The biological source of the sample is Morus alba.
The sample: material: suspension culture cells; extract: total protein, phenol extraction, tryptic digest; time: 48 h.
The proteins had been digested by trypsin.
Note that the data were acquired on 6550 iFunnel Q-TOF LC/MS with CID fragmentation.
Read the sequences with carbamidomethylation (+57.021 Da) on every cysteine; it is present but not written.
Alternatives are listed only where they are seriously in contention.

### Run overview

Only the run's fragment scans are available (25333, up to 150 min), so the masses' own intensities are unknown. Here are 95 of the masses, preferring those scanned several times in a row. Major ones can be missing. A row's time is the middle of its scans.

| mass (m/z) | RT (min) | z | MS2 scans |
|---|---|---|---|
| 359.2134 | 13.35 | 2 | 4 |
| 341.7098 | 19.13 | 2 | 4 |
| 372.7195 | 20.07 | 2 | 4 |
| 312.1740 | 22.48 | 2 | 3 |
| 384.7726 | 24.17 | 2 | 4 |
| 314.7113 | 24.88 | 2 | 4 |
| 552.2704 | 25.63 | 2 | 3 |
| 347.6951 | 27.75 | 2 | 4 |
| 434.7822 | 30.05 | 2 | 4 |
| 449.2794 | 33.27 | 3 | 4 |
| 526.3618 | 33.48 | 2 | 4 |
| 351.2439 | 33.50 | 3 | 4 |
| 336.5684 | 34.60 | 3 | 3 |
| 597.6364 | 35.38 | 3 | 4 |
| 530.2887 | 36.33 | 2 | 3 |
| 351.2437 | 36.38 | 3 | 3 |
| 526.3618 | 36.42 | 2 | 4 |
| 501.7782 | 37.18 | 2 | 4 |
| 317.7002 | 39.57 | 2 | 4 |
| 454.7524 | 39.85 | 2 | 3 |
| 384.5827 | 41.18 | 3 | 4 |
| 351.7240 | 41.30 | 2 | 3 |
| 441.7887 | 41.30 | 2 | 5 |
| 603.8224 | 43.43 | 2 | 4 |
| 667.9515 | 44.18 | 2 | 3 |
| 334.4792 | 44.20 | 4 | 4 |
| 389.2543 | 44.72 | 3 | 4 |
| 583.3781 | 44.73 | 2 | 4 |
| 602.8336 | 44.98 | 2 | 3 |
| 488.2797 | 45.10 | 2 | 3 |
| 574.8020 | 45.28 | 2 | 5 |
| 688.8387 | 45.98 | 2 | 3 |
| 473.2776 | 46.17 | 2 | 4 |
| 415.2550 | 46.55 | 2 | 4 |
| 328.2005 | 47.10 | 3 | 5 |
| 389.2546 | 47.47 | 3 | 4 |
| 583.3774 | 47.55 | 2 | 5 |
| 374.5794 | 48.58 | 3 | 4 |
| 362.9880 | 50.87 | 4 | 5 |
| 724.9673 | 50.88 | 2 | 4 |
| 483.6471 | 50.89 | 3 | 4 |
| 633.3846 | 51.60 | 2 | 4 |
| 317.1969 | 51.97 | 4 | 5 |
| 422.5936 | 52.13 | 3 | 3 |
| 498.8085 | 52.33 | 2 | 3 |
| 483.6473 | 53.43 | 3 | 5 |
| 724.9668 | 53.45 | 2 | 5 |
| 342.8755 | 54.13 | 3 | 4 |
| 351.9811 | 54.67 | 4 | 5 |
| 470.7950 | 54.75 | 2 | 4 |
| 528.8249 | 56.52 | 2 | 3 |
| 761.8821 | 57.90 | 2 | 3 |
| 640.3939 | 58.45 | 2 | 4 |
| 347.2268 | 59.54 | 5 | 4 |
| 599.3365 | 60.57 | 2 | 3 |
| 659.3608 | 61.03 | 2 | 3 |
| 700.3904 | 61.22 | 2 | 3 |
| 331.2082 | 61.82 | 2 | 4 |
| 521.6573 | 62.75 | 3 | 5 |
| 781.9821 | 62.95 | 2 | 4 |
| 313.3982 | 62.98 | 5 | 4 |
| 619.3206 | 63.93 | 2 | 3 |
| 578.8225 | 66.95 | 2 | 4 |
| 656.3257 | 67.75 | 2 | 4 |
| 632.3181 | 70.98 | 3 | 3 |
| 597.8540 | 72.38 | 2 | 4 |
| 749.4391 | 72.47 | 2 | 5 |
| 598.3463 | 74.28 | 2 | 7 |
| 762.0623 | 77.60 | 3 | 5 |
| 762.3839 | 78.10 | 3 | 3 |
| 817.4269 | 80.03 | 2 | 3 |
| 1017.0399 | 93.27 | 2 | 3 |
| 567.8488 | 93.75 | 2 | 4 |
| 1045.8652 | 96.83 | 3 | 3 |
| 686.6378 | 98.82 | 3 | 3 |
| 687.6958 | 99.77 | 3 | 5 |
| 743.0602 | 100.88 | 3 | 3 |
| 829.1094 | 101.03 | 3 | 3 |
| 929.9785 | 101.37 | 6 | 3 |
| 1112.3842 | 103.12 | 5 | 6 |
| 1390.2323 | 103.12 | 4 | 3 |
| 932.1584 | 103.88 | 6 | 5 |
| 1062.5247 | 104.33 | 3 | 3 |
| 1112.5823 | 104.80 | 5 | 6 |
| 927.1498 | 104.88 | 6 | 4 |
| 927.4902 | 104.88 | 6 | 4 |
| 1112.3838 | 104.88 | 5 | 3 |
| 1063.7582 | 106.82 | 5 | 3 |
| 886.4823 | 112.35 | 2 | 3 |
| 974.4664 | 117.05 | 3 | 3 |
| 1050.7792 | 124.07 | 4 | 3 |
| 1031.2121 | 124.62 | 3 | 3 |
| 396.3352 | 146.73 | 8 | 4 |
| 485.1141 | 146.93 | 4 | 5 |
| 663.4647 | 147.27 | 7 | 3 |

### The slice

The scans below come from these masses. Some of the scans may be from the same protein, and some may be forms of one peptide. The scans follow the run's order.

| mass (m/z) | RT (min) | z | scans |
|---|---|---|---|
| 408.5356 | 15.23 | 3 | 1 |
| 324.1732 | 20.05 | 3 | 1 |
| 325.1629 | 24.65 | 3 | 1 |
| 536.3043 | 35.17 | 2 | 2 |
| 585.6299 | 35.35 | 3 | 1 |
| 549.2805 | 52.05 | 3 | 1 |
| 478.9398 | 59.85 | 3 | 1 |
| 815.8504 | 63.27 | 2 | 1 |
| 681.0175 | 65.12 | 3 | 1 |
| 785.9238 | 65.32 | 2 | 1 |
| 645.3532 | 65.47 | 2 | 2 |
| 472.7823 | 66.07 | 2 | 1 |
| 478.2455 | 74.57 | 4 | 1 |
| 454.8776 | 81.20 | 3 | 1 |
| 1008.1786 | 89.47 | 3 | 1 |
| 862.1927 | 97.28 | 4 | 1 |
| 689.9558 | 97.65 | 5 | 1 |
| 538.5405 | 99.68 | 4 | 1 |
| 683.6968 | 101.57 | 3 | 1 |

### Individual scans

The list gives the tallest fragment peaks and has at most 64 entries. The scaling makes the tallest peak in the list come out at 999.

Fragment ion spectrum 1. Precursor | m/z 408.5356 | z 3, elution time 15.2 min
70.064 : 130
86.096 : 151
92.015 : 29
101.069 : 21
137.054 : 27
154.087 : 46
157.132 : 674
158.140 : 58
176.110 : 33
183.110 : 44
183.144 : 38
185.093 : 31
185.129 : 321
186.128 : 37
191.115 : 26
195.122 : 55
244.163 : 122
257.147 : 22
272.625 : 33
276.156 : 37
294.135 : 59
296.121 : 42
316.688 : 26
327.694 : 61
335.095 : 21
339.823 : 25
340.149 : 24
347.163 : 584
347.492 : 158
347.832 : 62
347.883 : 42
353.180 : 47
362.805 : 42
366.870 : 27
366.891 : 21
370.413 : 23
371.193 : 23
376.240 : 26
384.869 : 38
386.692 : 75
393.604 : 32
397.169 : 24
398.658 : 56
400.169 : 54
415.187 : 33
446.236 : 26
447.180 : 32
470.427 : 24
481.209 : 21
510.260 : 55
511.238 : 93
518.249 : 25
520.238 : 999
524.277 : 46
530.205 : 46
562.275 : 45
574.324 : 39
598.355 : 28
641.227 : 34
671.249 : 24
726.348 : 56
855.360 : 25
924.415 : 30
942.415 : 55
Peaks accounted for: none
Peptide candidates: none found

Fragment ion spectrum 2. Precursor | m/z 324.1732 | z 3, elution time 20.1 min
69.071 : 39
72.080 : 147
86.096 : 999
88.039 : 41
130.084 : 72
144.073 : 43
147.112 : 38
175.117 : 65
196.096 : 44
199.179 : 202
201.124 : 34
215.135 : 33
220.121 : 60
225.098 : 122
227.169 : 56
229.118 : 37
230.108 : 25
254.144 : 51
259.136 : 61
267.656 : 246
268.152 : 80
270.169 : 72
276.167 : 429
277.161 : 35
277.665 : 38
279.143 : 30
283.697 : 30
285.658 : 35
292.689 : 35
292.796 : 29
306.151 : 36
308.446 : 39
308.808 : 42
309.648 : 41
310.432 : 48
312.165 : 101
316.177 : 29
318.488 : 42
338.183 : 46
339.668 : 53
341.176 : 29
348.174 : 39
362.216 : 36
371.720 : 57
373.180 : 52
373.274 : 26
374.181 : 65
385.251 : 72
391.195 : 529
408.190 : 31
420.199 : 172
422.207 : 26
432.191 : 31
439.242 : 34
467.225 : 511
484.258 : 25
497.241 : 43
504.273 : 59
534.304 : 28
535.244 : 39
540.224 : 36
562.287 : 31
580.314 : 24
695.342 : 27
Peaks accounted for: y1 175.117 | y2 276.167 | y3 391.195 | y4 504.273 | b2 225.098 | b3 338.183 | b4 467.225 | b5 580.314 | b6 695.342 | b6++ 348.174 | y2-NH3 259.136 | y3-H2O 373.180 | p-NH3+++ 318.488 | int. ID-CO 201.124 | int. ID 229.118 | L/I immonium 86.096 | D immonium 88.039
Peptide candidates:
* SHLEIDTR, highly likely
Protein: Ureidoglycolate hydrolase (L484_016363, W9QEA9, Morus notabilis)

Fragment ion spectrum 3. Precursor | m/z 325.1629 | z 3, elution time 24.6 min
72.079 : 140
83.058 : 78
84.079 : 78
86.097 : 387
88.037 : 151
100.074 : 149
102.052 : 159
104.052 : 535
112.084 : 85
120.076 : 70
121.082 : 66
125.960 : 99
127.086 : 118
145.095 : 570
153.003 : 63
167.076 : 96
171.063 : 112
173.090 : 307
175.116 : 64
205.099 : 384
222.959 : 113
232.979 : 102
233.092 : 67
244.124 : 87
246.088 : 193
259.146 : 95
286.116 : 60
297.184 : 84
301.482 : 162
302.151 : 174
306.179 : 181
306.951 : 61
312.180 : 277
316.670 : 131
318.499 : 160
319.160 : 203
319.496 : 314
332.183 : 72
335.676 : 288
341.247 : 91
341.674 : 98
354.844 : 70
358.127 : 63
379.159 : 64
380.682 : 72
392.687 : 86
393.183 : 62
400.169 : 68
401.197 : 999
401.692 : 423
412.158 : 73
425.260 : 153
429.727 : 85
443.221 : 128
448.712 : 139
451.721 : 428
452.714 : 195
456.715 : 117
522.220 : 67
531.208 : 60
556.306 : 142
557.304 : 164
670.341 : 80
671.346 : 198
Peaks accounted for: y1 175.116 | y2 312.180 | y3 425.260 | y4 556.306 | y5 670.341 | y5++ 335.676 | y6++ 401.197 | y7++ 451.721 | y7+++ 301.482 | b2 173.090 | y6-NH3++ 392.687 | b3-H2O 286.116 | b4-H2O 400.169 | b5-H2O 531.208 | a2 145.095 | p-H2O+++ 319.160 | int. MN 246.088 | L/I immonium 86.097 | M immonium 104.052
Peptide candidates:
* ATMNMLHR, almost certain
Protein: a variant or close relative of 60S ribosomal protein L7-4 (L484_020085, W9RJF5, Morus notabilis)

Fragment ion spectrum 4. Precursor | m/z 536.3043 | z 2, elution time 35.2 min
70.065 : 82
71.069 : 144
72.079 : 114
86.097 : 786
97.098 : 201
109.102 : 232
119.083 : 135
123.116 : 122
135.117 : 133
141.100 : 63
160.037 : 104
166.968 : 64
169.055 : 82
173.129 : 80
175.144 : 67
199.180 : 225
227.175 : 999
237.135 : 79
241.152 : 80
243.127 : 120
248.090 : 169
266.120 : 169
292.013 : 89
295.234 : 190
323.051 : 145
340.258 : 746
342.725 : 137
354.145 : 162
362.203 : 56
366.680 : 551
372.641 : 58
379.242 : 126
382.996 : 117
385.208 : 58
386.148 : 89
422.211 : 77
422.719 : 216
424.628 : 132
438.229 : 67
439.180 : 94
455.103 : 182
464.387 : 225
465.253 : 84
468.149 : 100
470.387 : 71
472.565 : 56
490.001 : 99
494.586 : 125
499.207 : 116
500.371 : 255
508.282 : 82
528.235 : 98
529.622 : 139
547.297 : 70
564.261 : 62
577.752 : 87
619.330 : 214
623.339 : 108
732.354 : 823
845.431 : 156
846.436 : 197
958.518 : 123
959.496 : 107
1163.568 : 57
Peaks accounted for: y3 362.203 | y5 564.261 | y7 732.354 | y7++ 366.680 | y8 845.431 | y9 958.518 | b2 227.175 | b3 340.258 | a2 199.180 | P immonium 70.065 | L/I immonium 86.097
Peptide candidates:
* ILLPASDQSK, almost certain
Protein: HP domain-containing protein (L484_016732, W9R629, Morus notabilis)

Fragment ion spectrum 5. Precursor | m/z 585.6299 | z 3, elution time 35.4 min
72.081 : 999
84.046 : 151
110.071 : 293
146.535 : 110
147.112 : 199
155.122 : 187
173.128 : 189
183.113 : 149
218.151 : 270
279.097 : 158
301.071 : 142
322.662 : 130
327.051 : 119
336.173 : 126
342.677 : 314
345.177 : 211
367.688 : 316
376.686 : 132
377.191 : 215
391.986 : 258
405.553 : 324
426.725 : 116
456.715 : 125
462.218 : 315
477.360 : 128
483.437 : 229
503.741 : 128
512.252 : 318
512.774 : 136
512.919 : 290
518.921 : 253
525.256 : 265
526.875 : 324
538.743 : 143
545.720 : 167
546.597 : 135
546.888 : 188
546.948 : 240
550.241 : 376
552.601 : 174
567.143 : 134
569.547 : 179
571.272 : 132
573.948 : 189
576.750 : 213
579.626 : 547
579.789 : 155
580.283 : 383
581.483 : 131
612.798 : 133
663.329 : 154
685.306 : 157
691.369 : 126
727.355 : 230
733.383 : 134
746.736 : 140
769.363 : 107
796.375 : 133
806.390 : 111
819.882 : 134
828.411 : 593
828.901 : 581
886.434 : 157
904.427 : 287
Peaks accounted for: none
Peptide candidates: unknown

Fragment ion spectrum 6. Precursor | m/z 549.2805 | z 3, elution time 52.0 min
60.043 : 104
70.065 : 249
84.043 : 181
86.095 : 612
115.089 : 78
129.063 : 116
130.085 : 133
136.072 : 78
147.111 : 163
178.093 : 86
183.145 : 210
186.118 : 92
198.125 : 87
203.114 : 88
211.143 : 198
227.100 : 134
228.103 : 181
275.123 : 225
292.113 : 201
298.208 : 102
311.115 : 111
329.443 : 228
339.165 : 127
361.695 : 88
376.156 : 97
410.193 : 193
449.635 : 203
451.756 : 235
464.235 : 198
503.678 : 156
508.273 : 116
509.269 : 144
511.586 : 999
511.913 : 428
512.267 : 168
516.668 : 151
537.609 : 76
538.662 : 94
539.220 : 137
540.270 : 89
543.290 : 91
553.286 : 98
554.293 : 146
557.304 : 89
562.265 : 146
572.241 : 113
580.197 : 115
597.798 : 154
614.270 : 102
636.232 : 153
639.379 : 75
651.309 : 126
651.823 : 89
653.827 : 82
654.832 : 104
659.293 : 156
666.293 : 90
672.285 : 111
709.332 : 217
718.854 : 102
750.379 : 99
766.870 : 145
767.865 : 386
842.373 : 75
Peaks accounted for: y1 147.111 | y4 508.273 | y9++ 540.270 | y11++ 653.827 | y13++ 766.870 | y13+++ 511.586 | b2 211.143 | b9++ 512.267 | b11++ 651.309 | y1-NH3 130.085 | y12-H2O++ 709.332 | P immonium 70.065 | E-H2O immonium 84.043 | L/I immonium 86.095
Peptide candidates:
* LPELNVYGHDYPTK, almost certain
Protein: UDP-glucose 4-epimerase (L484_010554, W9SZ80, Morus notabilis)

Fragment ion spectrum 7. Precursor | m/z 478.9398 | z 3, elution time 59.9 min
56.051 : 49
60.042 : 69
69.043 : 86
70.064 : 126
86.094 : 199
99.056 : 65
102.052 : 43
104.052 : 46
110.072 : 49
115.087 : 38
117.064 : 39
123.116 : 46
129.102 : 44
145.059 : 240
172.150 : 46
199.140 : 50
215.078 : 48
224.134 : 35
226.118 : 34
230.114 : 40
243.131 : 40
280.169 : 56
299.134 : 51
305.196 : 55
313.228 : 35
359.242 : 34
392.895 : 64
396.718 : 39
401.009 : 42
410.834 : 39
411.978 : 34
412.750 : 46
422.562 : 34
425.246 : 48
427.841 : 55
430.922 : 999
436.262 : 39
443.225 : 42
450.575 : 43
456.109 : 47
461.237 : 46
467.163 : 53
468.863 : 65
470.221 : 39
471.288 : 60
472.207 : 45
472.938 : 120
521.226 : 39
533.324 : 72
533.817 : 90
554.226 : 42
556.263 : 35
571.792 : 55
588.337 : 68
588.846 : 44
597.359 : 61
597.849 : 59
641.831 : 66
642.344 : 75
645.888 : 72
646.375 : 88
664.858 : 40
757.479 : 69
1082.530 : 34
Peaks accounted for: y3 359.242 | y5++ 305.196 | y9++ 533.324 | y10++ 597.359 | y11++ 645.888 | y11+++ 430.922 | b2 145.059 | y10-H2O++ 588.337 | y10-NH3++ 588.846 | a2 117.064 | p-H2O+++ 472.938 | P immonium 70.064 | L/I immonium 86.094 | H immonium 110.072
Peptide candidates:
* GSPQLETLHIALR, highly likely
Protein: Protein TolB (L484_023906, W9RDL6, Morus notabilis)

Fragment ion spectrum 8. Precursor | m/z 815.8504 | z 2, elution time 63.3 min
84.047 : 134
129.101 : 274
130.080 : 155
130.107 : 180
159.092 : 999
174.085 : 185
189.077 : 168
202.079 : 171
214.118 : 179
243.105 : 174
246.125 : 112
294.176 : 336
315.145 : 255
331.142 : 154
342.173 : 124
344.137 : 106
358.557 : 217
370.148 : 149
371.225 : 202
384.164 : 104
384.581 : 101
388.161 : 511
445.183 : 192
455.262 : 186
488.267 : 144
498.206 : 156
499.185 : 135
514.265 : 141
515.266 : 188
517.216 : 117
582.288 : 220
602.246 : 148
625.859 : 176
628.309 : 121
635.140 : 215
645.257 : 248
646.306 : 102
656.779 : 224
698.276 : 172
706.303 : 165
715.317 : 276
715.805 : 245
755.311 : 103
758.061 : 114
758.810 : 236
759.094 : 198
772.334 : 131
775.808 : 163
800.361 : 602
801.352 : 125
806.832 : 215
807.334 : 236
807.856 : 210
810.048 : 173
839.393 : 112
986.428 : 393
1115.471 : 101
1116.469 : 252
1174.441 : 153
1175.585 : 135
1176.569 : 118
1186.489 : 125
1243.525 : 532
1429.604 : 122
Peaks accounted for: y2 294.176 | y4 514.265 | y5 628.309 | y7 800.361 | y8 986.428 | y9 1115.471 | y10 1186.489 | y11 1243.525 | y12 1429.604 | y12++ 715.317 | y13++ 758.810 | b2 202.079 | b3 388.161 | b4 445.183 | b6 645.257 | b11 1174.441 | y1-H2O 129.101 | y12-H2O++ 706.303 | b3-H2O 370.148 | b5-H2O 498.206 | b5-NH3 499.185 | a2 174.085 | p-H2O++ 806.832 | p-NH3++ 807.334 | int. WGA 315.145 | W immonium 159.092
Peptide candidates:
* NSWGAEWGDNGYFK, almost certain
Protein: Thiol protease aleurain-like protein (L484_027393, W9QSG4, Morus notabilis)

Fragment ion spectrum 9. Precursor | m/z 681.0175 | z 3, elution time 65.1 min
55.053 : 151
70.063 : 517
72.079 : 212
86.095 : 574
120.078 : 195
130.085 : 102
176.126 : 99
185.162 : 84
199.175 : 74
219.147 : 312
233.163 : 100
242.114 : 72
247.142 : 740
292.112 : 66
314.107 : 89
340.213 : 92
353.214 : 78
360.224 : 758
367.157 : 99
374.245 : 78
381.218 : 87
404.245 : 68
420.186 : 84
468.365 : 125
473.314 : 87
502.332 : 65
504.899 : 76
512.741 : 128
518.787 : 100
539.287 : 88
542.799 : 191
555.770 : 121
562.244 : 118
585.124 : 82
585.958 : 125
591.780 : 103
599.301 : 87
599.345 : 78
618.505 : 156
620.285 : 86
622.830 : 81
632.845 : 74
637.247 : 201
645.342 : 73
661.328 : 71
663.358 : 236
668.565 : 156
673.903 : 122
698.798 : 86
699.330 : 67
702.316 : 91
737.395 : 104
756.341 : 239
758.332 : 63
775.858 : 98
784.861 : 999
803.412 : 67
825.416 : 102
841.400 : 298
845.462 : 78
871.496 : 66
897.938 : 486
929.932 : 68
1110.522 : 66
Peaks accounted for: y5 702.316 | y6++ 420.186 | y9 1110.522 | y9++ 555.770 | y14++ 756.341 | y15++ 784.861 | y16++ 841.400 | y17++ 897.938 | b2 247.142 | b3 360.224 | b4 473.314 | y15-H2O++ 775.858 | a2 219.147 | int. FLL 374.245 | V immonium 72.079 | L/I immonium 86.095 | F immonium 120.078
Peptide candidates:
* VFLLGDSAGASIAHHMVCR, highly likely
Protein: Putative carboxylesterase 2 (L484_003376, W9QXL6, Morus notabilis)

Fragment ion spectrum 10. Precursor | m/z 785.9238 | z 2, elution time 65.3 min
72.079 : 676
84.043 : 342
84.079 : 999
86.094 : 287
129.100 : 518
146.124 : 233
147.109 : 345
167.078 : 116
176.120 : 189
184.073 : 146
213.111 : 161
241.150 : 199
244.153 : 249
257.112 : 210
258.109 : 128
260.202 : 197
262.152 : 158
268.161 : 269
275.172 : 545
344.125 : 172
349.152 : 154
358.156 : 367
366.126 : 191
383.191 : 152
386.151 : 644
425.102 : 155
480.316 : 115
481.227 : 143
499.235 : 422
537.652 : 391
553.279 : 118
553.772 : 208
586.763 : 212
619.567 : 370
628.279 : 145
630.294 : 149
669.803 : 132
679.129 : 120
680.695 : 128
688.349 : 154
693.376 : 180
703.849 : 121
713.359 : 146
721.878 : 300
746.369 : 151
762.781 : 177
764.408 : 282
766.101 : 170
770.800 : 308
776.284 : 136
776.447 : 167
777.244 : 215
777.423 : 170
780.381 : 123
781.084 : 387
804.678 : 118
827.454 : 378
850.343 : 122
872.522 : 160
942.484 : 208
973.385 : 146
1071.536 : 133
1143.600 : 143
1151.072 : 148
Peaks accounted for: y10 1143.600 | y12++ 693.376 | y13++ 721.878 | y13-NH3++ 713.359 | p-NH3++ 777.423 | V immonium 72.079 | E-H2O immonium 84.043 | L/I immonium 86.094
Peptide candidates:
* KGELFLADVSTQLK, carrying a sodium ion in place of a proton (+21.982 Da) at an undetermined site, less likely
Protein: Mitochondrial outer membrane protein porin of 36 kDa (L484_021090, W9R9M3, Morus notabilis), if the peptide is right

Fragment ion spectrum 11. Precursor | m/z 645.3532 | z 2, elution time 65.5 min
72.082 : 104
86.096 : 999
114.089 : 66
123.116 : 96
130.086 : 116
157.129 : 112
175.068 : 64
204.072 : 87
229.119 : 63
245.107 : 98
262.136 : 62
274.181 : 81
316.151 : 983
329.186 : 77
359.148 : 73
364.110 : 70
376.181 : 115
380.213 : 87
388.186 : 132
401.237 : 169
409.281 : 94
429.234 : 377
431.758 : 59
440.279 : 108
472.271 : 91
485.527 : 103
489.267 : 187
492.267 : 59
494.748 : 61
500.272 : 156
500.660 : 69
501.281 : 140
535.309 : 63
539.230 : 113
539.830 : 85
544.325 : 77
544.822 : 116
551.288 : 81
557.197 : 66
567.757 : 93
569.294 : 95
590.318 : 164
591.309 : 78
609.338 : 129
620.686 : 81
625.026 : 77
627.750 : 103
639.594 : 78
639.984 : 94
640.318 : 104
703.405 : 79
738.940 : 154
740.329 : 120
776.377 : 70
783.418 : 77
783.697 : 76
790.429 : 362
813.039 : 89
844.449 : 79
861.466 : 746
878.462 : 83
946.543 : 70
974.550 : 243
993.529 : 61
Peaks accounted for: y2 262.136 | y3 376.181 | y4 489.267 | y5 590.318 | y6 703.405 | y7 790.429 | y8 861.466 | y9 974.550 | y10++ 544.325 | b3 316.151 | b4 429.234 | b5 500.272 | y1-NH3 130.086 | y8-NH3 844.449 | y10-H2O++ 535.309 | b6-H2O 569.294 | b8-H2O 783.418 | a2 175.068 | a4 401.237 | int. DL 229.119 | L/I immonium 86.096
Peptide candidates:
* SDLIASLTLNDK, almost certain
Protein: Mitochondrial outer membrane protein porin of 36 kDa (L484_021090, W9R9M3, Morus notabilis)

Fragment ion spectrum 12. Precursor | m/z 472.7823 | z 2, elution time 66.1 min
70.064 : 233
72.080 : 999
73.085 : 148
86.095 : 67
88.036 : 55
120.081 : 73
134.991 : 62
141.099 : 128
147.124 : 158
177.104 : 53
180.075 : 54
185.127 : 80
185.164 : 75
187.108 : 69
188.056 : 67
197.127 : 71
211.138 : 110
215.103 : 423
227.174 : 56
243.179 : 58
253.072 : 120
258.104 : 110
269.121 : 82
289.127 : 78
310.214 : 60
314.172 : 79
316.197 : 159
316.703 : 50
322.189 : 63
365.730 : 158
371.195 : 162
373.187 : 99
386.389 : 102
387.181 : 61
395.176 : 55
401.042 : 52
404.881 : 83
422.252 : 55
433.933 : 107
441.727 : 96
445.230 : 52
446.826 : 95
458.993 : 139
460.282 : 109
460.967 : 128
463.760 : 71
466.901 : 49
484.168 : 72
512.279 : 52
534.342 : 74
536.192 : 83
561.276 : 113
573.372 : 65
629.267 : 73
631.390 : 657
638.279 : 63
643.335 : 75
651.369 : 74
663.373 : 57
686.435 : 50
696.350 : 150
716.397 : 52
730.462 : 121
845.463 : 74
Peaks accounted for: y2 322.189 | y4 534.342 | y5 631.390 | y5++ 316.197 | y6 730.462 | y6++ 365.730 | b2 215.103 | b3 314.172 | a2 187.108 | int. VP 197.127 | int. VPL 310.214 | P immonium 70.064 | V immonium 72.080 | L/I immonium 86.095 | F immonium 120.081
Peptide candidates:
* VDVPLVFR, highly likely
Protein: 50S ribosomal protein L25 (L484_005180, W9QX27, Morus notabilis)

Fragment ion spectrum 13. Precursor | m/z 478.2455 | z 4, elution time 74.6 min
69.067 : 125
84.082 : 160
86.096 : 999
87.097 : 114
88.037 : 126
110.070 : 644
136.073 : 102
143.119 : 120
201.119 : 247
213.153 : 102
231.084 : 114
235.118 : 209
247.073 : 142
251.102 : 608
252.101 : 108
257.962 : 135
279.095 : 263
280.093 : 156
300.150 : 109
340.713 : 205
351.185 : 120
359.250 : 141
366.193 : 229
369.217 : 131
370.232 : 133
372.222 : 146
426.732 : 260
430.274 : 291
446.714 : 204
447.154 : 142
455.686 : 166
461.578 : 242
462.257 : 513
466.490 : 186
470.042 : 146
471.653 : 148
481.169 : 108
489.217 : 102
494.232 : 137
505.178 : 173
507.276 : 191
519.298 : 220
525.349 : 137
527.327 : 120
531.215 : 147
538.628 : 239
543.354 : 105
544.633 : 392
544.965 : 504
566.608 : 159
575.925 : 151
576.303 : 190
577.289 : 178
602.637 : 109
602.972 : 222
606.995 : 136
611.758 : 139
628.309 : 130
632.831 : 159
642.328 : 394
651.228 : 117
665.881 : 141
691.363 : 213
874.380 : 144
Peaks accounted for: y4 430.274 | y5 543.354 | y6++ 340.713 | y7++ 369.217 | y8++ 426.732 | y9++ 462.257 | y11++ 576.303 | y13++ 691.363 | y15+++ 544.633 | b2 279.095 | b5 628.309 | b7 874.380 | b8++ 494.232 | y12-H2O++ 632.831 | a2 251.102 | int. MD 247.073 | L/I immonium 86.096 | H immonium 110.070 | Y immonium 136.073 | y15+++ 13C 544.965
Peptide candidates:
* DYIHVMDLADGHIAALR, almost certain
Protein: UDP-glucose 4-epimerase (L484_010554, W9SZ80, Morus notabilis)

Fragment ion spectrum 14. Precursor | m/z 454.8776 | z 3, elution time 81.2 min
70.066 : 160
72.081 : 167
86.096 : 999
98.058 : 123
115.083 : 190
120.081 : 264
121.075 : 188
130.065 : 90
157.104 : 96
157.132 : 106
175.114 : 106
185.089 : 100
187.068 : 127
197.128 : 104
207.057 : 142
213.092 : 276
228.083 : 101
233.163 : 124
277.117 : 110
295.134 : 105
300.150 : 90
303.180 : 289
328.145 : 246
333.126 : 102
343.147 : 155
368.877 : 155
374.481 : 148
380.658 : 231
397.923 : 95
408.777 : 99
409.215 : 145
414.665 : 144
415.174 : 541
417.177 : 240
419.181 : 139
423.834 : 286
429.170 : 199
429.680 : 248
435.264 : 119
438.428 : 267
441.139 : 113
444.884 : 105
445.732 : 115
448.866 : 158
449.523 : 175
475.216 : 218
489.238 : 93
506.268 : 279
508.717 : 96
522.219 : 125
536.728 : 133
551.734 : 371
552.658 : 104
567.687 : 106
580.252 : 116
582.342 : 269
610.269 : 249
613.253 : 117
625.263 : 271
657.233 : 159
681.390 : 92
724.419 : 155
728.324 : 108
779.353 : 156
Peaks accounted for: none
Peptide candidates: none found

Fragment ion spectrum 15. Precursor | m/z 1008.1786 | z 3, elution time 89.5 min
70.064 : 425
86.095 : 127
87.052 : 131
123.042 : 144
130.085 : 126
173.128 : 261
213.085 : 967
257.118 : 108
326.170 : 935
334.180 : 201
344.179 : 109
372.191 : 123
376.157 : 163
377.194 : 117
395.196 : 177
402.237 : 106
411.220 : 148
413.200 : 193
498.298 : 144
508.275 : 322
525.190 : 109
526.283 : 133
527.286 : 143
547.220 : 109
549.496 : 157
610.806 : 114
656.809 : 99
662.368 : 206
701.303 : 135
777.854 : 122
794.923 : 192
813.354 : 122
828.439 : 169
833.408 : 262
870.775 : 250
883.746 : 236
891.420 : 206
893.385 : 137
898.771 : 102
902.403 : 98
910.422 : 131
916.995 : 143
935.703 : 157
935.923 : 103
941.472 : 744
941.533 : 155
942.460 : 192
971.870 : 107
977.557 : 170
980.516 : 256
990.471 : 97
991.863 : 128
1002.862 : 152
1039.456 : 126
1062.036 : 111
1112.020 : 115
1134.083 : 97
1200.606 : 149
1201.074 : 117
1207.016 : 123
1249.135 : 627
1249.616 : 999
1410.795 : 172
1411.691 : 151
Peaks accounted for: y5 662.368 | y10++ 610.806 | y14++ 794.923 | y21++ 1200.606 | y22++ 1249.135 | y25++ 1411.691 | b4 413.200 | b5 526.283 | y1-NH3 130.085 | b4-H2O 395.196 | b5-H2O 508.275 | a2 173.128 | int. LPD 326.170 | int. ALEP 411.220 | P immonium 70.064 | L/I immonium 86.095
Peptide candidates:
* SLPDLPYDYGALEPAISGEIMQLHHQK, about even
Protein: Superoxide dismutase (L484_011225, W9RUJ9, Morus notabilis), if the peptide is right

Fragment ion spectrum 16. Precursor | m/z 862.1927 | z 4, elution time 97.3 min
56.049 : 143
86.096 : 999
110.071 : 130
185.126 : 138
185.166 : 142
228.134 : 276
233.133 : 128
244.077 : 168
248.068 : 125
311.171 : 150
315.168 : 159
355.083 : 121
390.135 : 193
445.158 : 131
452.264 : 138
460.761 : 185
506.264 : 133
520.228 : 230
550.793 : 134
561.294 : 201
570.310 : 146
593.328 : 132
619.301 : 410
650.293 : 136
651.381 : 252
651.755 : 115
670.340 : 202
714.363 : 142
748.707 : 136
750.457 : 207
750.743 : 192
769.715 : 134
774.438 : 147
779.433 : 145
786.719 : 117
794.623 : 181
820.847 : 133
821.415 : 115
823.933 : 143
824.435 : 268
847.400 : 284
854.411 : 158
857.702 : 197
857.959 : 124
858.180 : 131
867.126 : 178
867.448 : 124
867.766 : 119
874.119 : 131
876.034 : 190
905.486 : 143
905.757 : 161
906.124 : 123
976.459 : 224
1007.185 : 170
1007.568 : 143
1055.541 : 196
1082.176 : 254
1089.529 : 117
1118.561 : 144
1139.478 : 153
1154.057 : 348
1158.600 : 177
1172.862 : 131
Peaks accounted for: y4 520.228 | y5 619.301 | y7 847.400 | y8 976.459 | y9 1089.529 | y18++ 1118.561 | y19++ 1154.057 | y19+++ 769.715 | b2 185.126 | b7 651.381 | b8 750.457 | b11++ 570.310 | b13++ 670.340 | b20+++ 748.707 | b23+++ 867.126 | b11-H2O++ 561.294 | p-H2O++++ 857.702 | int. PGGV 311.171 | L/I immonium 86.096 | H immonium 110.071 | p-H2O++++ 13C 857.959
Peptide candidates:
* ALRPGGVVCTQAESIWLHMHIIEDIVANCR, highly likely
Protein: spermidine synthase (L484_027798, W9S1V8, Morus notabilis)

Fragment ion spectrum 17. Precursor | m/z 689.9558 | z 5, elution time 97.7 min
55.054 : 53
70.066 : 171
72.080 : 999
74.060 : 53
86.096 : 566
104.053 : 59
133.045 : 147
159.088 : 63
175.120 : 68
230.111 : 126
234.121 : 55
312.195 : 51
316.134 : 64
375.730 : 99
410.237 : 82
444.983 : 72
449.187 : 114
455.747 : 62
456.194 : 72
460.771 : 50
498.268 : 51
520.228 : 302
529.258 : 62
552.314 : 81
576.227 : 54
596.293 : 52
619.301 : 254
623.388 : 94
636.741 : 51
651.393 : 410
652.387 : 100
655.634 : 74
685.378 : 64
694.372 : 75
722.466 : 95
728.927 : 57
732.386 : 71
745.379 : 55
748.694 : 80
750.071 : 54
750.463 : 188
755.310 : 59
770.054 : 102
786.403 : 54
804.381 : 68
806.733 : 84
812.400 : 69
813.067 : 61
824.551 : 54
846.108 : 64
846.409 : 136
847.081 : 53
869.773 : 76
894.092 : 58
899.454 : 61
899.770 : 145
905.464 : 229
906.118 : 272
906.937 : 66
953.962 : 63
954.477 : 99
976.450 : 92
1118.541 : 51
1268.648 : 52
Same neutral mass as scan 16, at another charge and at about the same time. Shared peaks include that scan's b7, b8, y4, y5, y8 and y18++.
Peaks accounted for: y1 175.120 | y3 449.187 | y4 520.228 | y5 619.301 | y6 732.386 | y8 976.450 | y13++ 804.381 | y15++ 953.962 | y18++ 1118.541 | y20+++ 812.400 | y21++ 1268.648 | b6 552.314 | b7 651.393 | b8 750.463 | b8++ 375.730 | b9++ 455.747 | b21+++ 786.403 | b24+++ 905.464 | a8 722.466 | int. TQ 230.111 | int. PGGVV 410.237 | P immonium 70.066 | V immonium 72.080 | T immonium 74.060 | L/I immonium 86.096 | M immonium 104.053
Peptide candidates:
* ALRPGGVVCTQAESIWLHMHIIEDIVANCR, almost certain
Protein: spermidine synthase (L484_027798, W9S1V8, Morus notabilis)

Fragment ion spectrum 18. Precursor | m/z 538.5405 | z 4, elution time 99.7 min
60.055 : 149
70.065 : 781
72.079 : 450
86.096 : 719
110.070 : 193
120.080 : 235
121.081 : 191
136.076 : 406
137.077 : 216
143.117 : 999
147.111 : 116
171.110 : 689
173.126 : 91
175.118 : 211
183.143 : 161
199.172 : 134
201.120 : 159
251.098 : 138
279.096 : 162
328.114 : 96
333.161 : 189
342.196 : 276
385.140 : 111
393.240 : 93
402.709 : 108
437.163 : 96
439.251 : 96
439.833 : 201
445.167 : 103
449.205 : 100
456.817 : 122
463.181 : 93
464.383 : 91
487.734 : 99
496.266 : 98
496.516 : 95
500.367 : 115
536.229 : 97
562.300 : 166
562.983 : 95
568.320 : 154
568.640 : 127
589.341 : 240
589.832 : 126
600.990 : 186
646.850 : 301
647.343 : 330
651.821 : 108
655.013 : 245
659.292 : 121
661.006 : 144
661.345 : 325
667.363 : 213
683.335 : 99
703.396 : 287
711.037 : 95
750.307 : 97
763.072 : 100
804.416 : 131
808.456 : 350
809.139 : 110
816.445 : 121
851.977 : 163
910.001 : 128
Peaks accounted for: y1 175.118 | y6 667.363 | y7 804.416 | y7++ 402.709 | y10++ 589.341 | y11++ 646.850 | y12++ 703.396 | y14++ 808.456 | y15++ 851.977 | y15+++ 568.320 | y17+++ 661.006 | b2 171.110 | b4 449.205 | b5 536.229 | a2 143.117 | int. YD 279.096 | int. PILD 439.251 | int. YDSP 463.181 | P immonium 70.065 | V immonium 72.079 | L/I immonium 86.096 | H immonium 110.070 | F immonium 120.080 | Y immonium 136.076 | y17+++ 13C 661.345
Peptide candidates:
* AVYDSPILDLLFHGAQVHR, almost certain
Protein: biotin synthase (L484_024696, W9RFB7, Morus notabilis)

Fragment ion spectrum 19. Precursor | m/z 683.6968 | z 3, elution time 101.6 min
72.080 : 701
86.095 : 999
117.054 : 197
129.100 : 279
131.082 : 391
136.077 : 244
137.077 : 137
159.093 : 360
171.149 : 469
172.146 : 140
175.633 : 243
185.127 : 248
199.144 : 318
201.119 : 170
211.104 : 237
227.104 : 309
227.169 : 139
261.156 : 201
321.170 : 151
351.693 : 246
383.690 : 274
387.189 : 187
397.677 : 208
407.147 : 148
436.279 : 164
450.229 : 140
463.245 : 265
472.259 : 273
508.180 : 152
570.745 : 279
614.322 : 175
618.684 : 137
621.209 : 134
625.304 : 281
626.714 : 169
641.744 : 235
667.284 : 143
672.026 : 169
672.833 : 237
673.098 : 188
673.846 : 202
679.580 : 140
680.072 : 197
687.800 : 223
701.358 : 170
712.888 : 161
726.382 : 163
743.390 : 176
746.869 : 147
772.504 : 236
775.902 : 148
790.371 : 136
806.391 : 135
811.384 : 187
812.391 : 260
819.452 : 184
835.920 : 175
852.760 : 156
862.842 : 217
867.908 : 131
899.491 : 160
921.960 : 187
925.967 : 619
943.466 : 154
Peaks accounted for: y4 625.304 | y5 811.384 | y14++ 925.967 | b2 199.144 | b12++ 712.888 | y5-NH3++ 397.677 | y13-NH3++ 867.908 | a2 171.149 | int. PEIWYT 790.371 | V immonium 72.080 | L/I immonium 86.095 | Y immonium 136.077 | W immonium 159.093
Peptide candidates:
* VVVFLHGFPEIWYTWR, about even
Protein: Epoxide hydrolase 2 (L484_011046, W9R4J1, Morus notabilis), if the peptide is right

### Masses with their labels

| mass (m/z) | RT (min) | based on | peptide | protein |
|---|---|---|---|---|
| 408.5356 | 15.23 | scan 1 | unknown | - |
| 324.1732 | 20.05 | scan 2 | SHLEIDTR | Ureidoglycolate hydrolase (W9QEA9) |
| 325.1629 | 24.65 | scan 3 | ATMNMLHR | a variant or close relative of 60S ribosomal protein L7-4 (W9RJF5) |
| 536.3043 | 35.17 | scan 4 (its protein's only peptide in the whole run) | ILLPASDQSK | HP domain-containing protein (W9R629) (rests on one peptide) |
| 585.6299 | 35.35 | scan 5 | unknown | - |
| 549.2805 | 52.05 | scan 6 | LPELNVYGHDYPTK | UDP-glucose 4-epimerase (W9SZ80) |
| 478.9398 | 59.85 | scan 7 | GSPQLETLHIALR | Protein TolB (W9RDL6) |
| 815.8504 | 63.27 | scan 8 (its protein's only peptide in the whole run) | NSWGAEWGDNGYFK | Thiol protease aleurain-like protein (W9QSG4) (rests on one peptide) |
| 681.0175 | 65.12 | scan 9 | VFLLGDSAGASIAHHMVCR | Putative carboxylesterase 2 (W9QXL6) |
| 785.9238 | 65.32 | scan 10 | KGELFLADVSTQLK plus a sodium ion in place of a proton (+21.982 Da), site not determined (only a guess) | Mitochondrial outer membrane protein porin of 36 kDa (W9R9M3), if the peptide is right |
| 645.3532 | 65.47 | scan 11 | SDLIASLTLNDK | Mitochondrial outer membrane protein porin of 36 kDa (W9R9M3) |
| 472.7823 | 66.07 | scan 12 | VDVPLVFR | 50S ribosomal protein L25 (W9QX27) |
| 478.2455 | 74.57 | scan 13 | DYIHVMDLADGHIAALR | UDP-glucose 4-epimerase (W9SZ80) |
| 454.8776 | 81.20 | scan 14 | unknown | - |
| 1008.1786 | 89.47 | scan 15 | SLPDLPYDYGALEPAISGEIMQLHHQK (uncertain) | Superoxide dismutase (W9RUJ9), if the peptide is right |
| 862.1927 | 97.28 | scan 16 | ALRPGGVVCTQAESIWLHMHIIEDIVANCR | spermidine synthase (W9S1V8) |
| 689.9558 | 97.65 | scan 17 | ALRPGGVVCTQAESIWLHMHIIEDIVANCR | spermidine synthase (W9S1V8) |
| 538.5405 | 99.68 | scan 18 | AVYDSPILDLLFHGAQVHR | biotin synthase (W9RFB7) |
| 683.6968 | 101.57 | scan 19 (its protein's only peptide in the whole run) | VVVFLHGFPEIWYTWR (uncertain) | Epoxide hydrolase 2 (W9R4J1), if the peptide is right (rests on one peptide) |

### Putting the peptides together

- Scans 6 and 13: 2 peptides of UDP-glucose 4-epimerase (L484_010554, W9SZ80, Morus notabilis). These scans cover residues 220-233 and 240-256 of its 350 residues.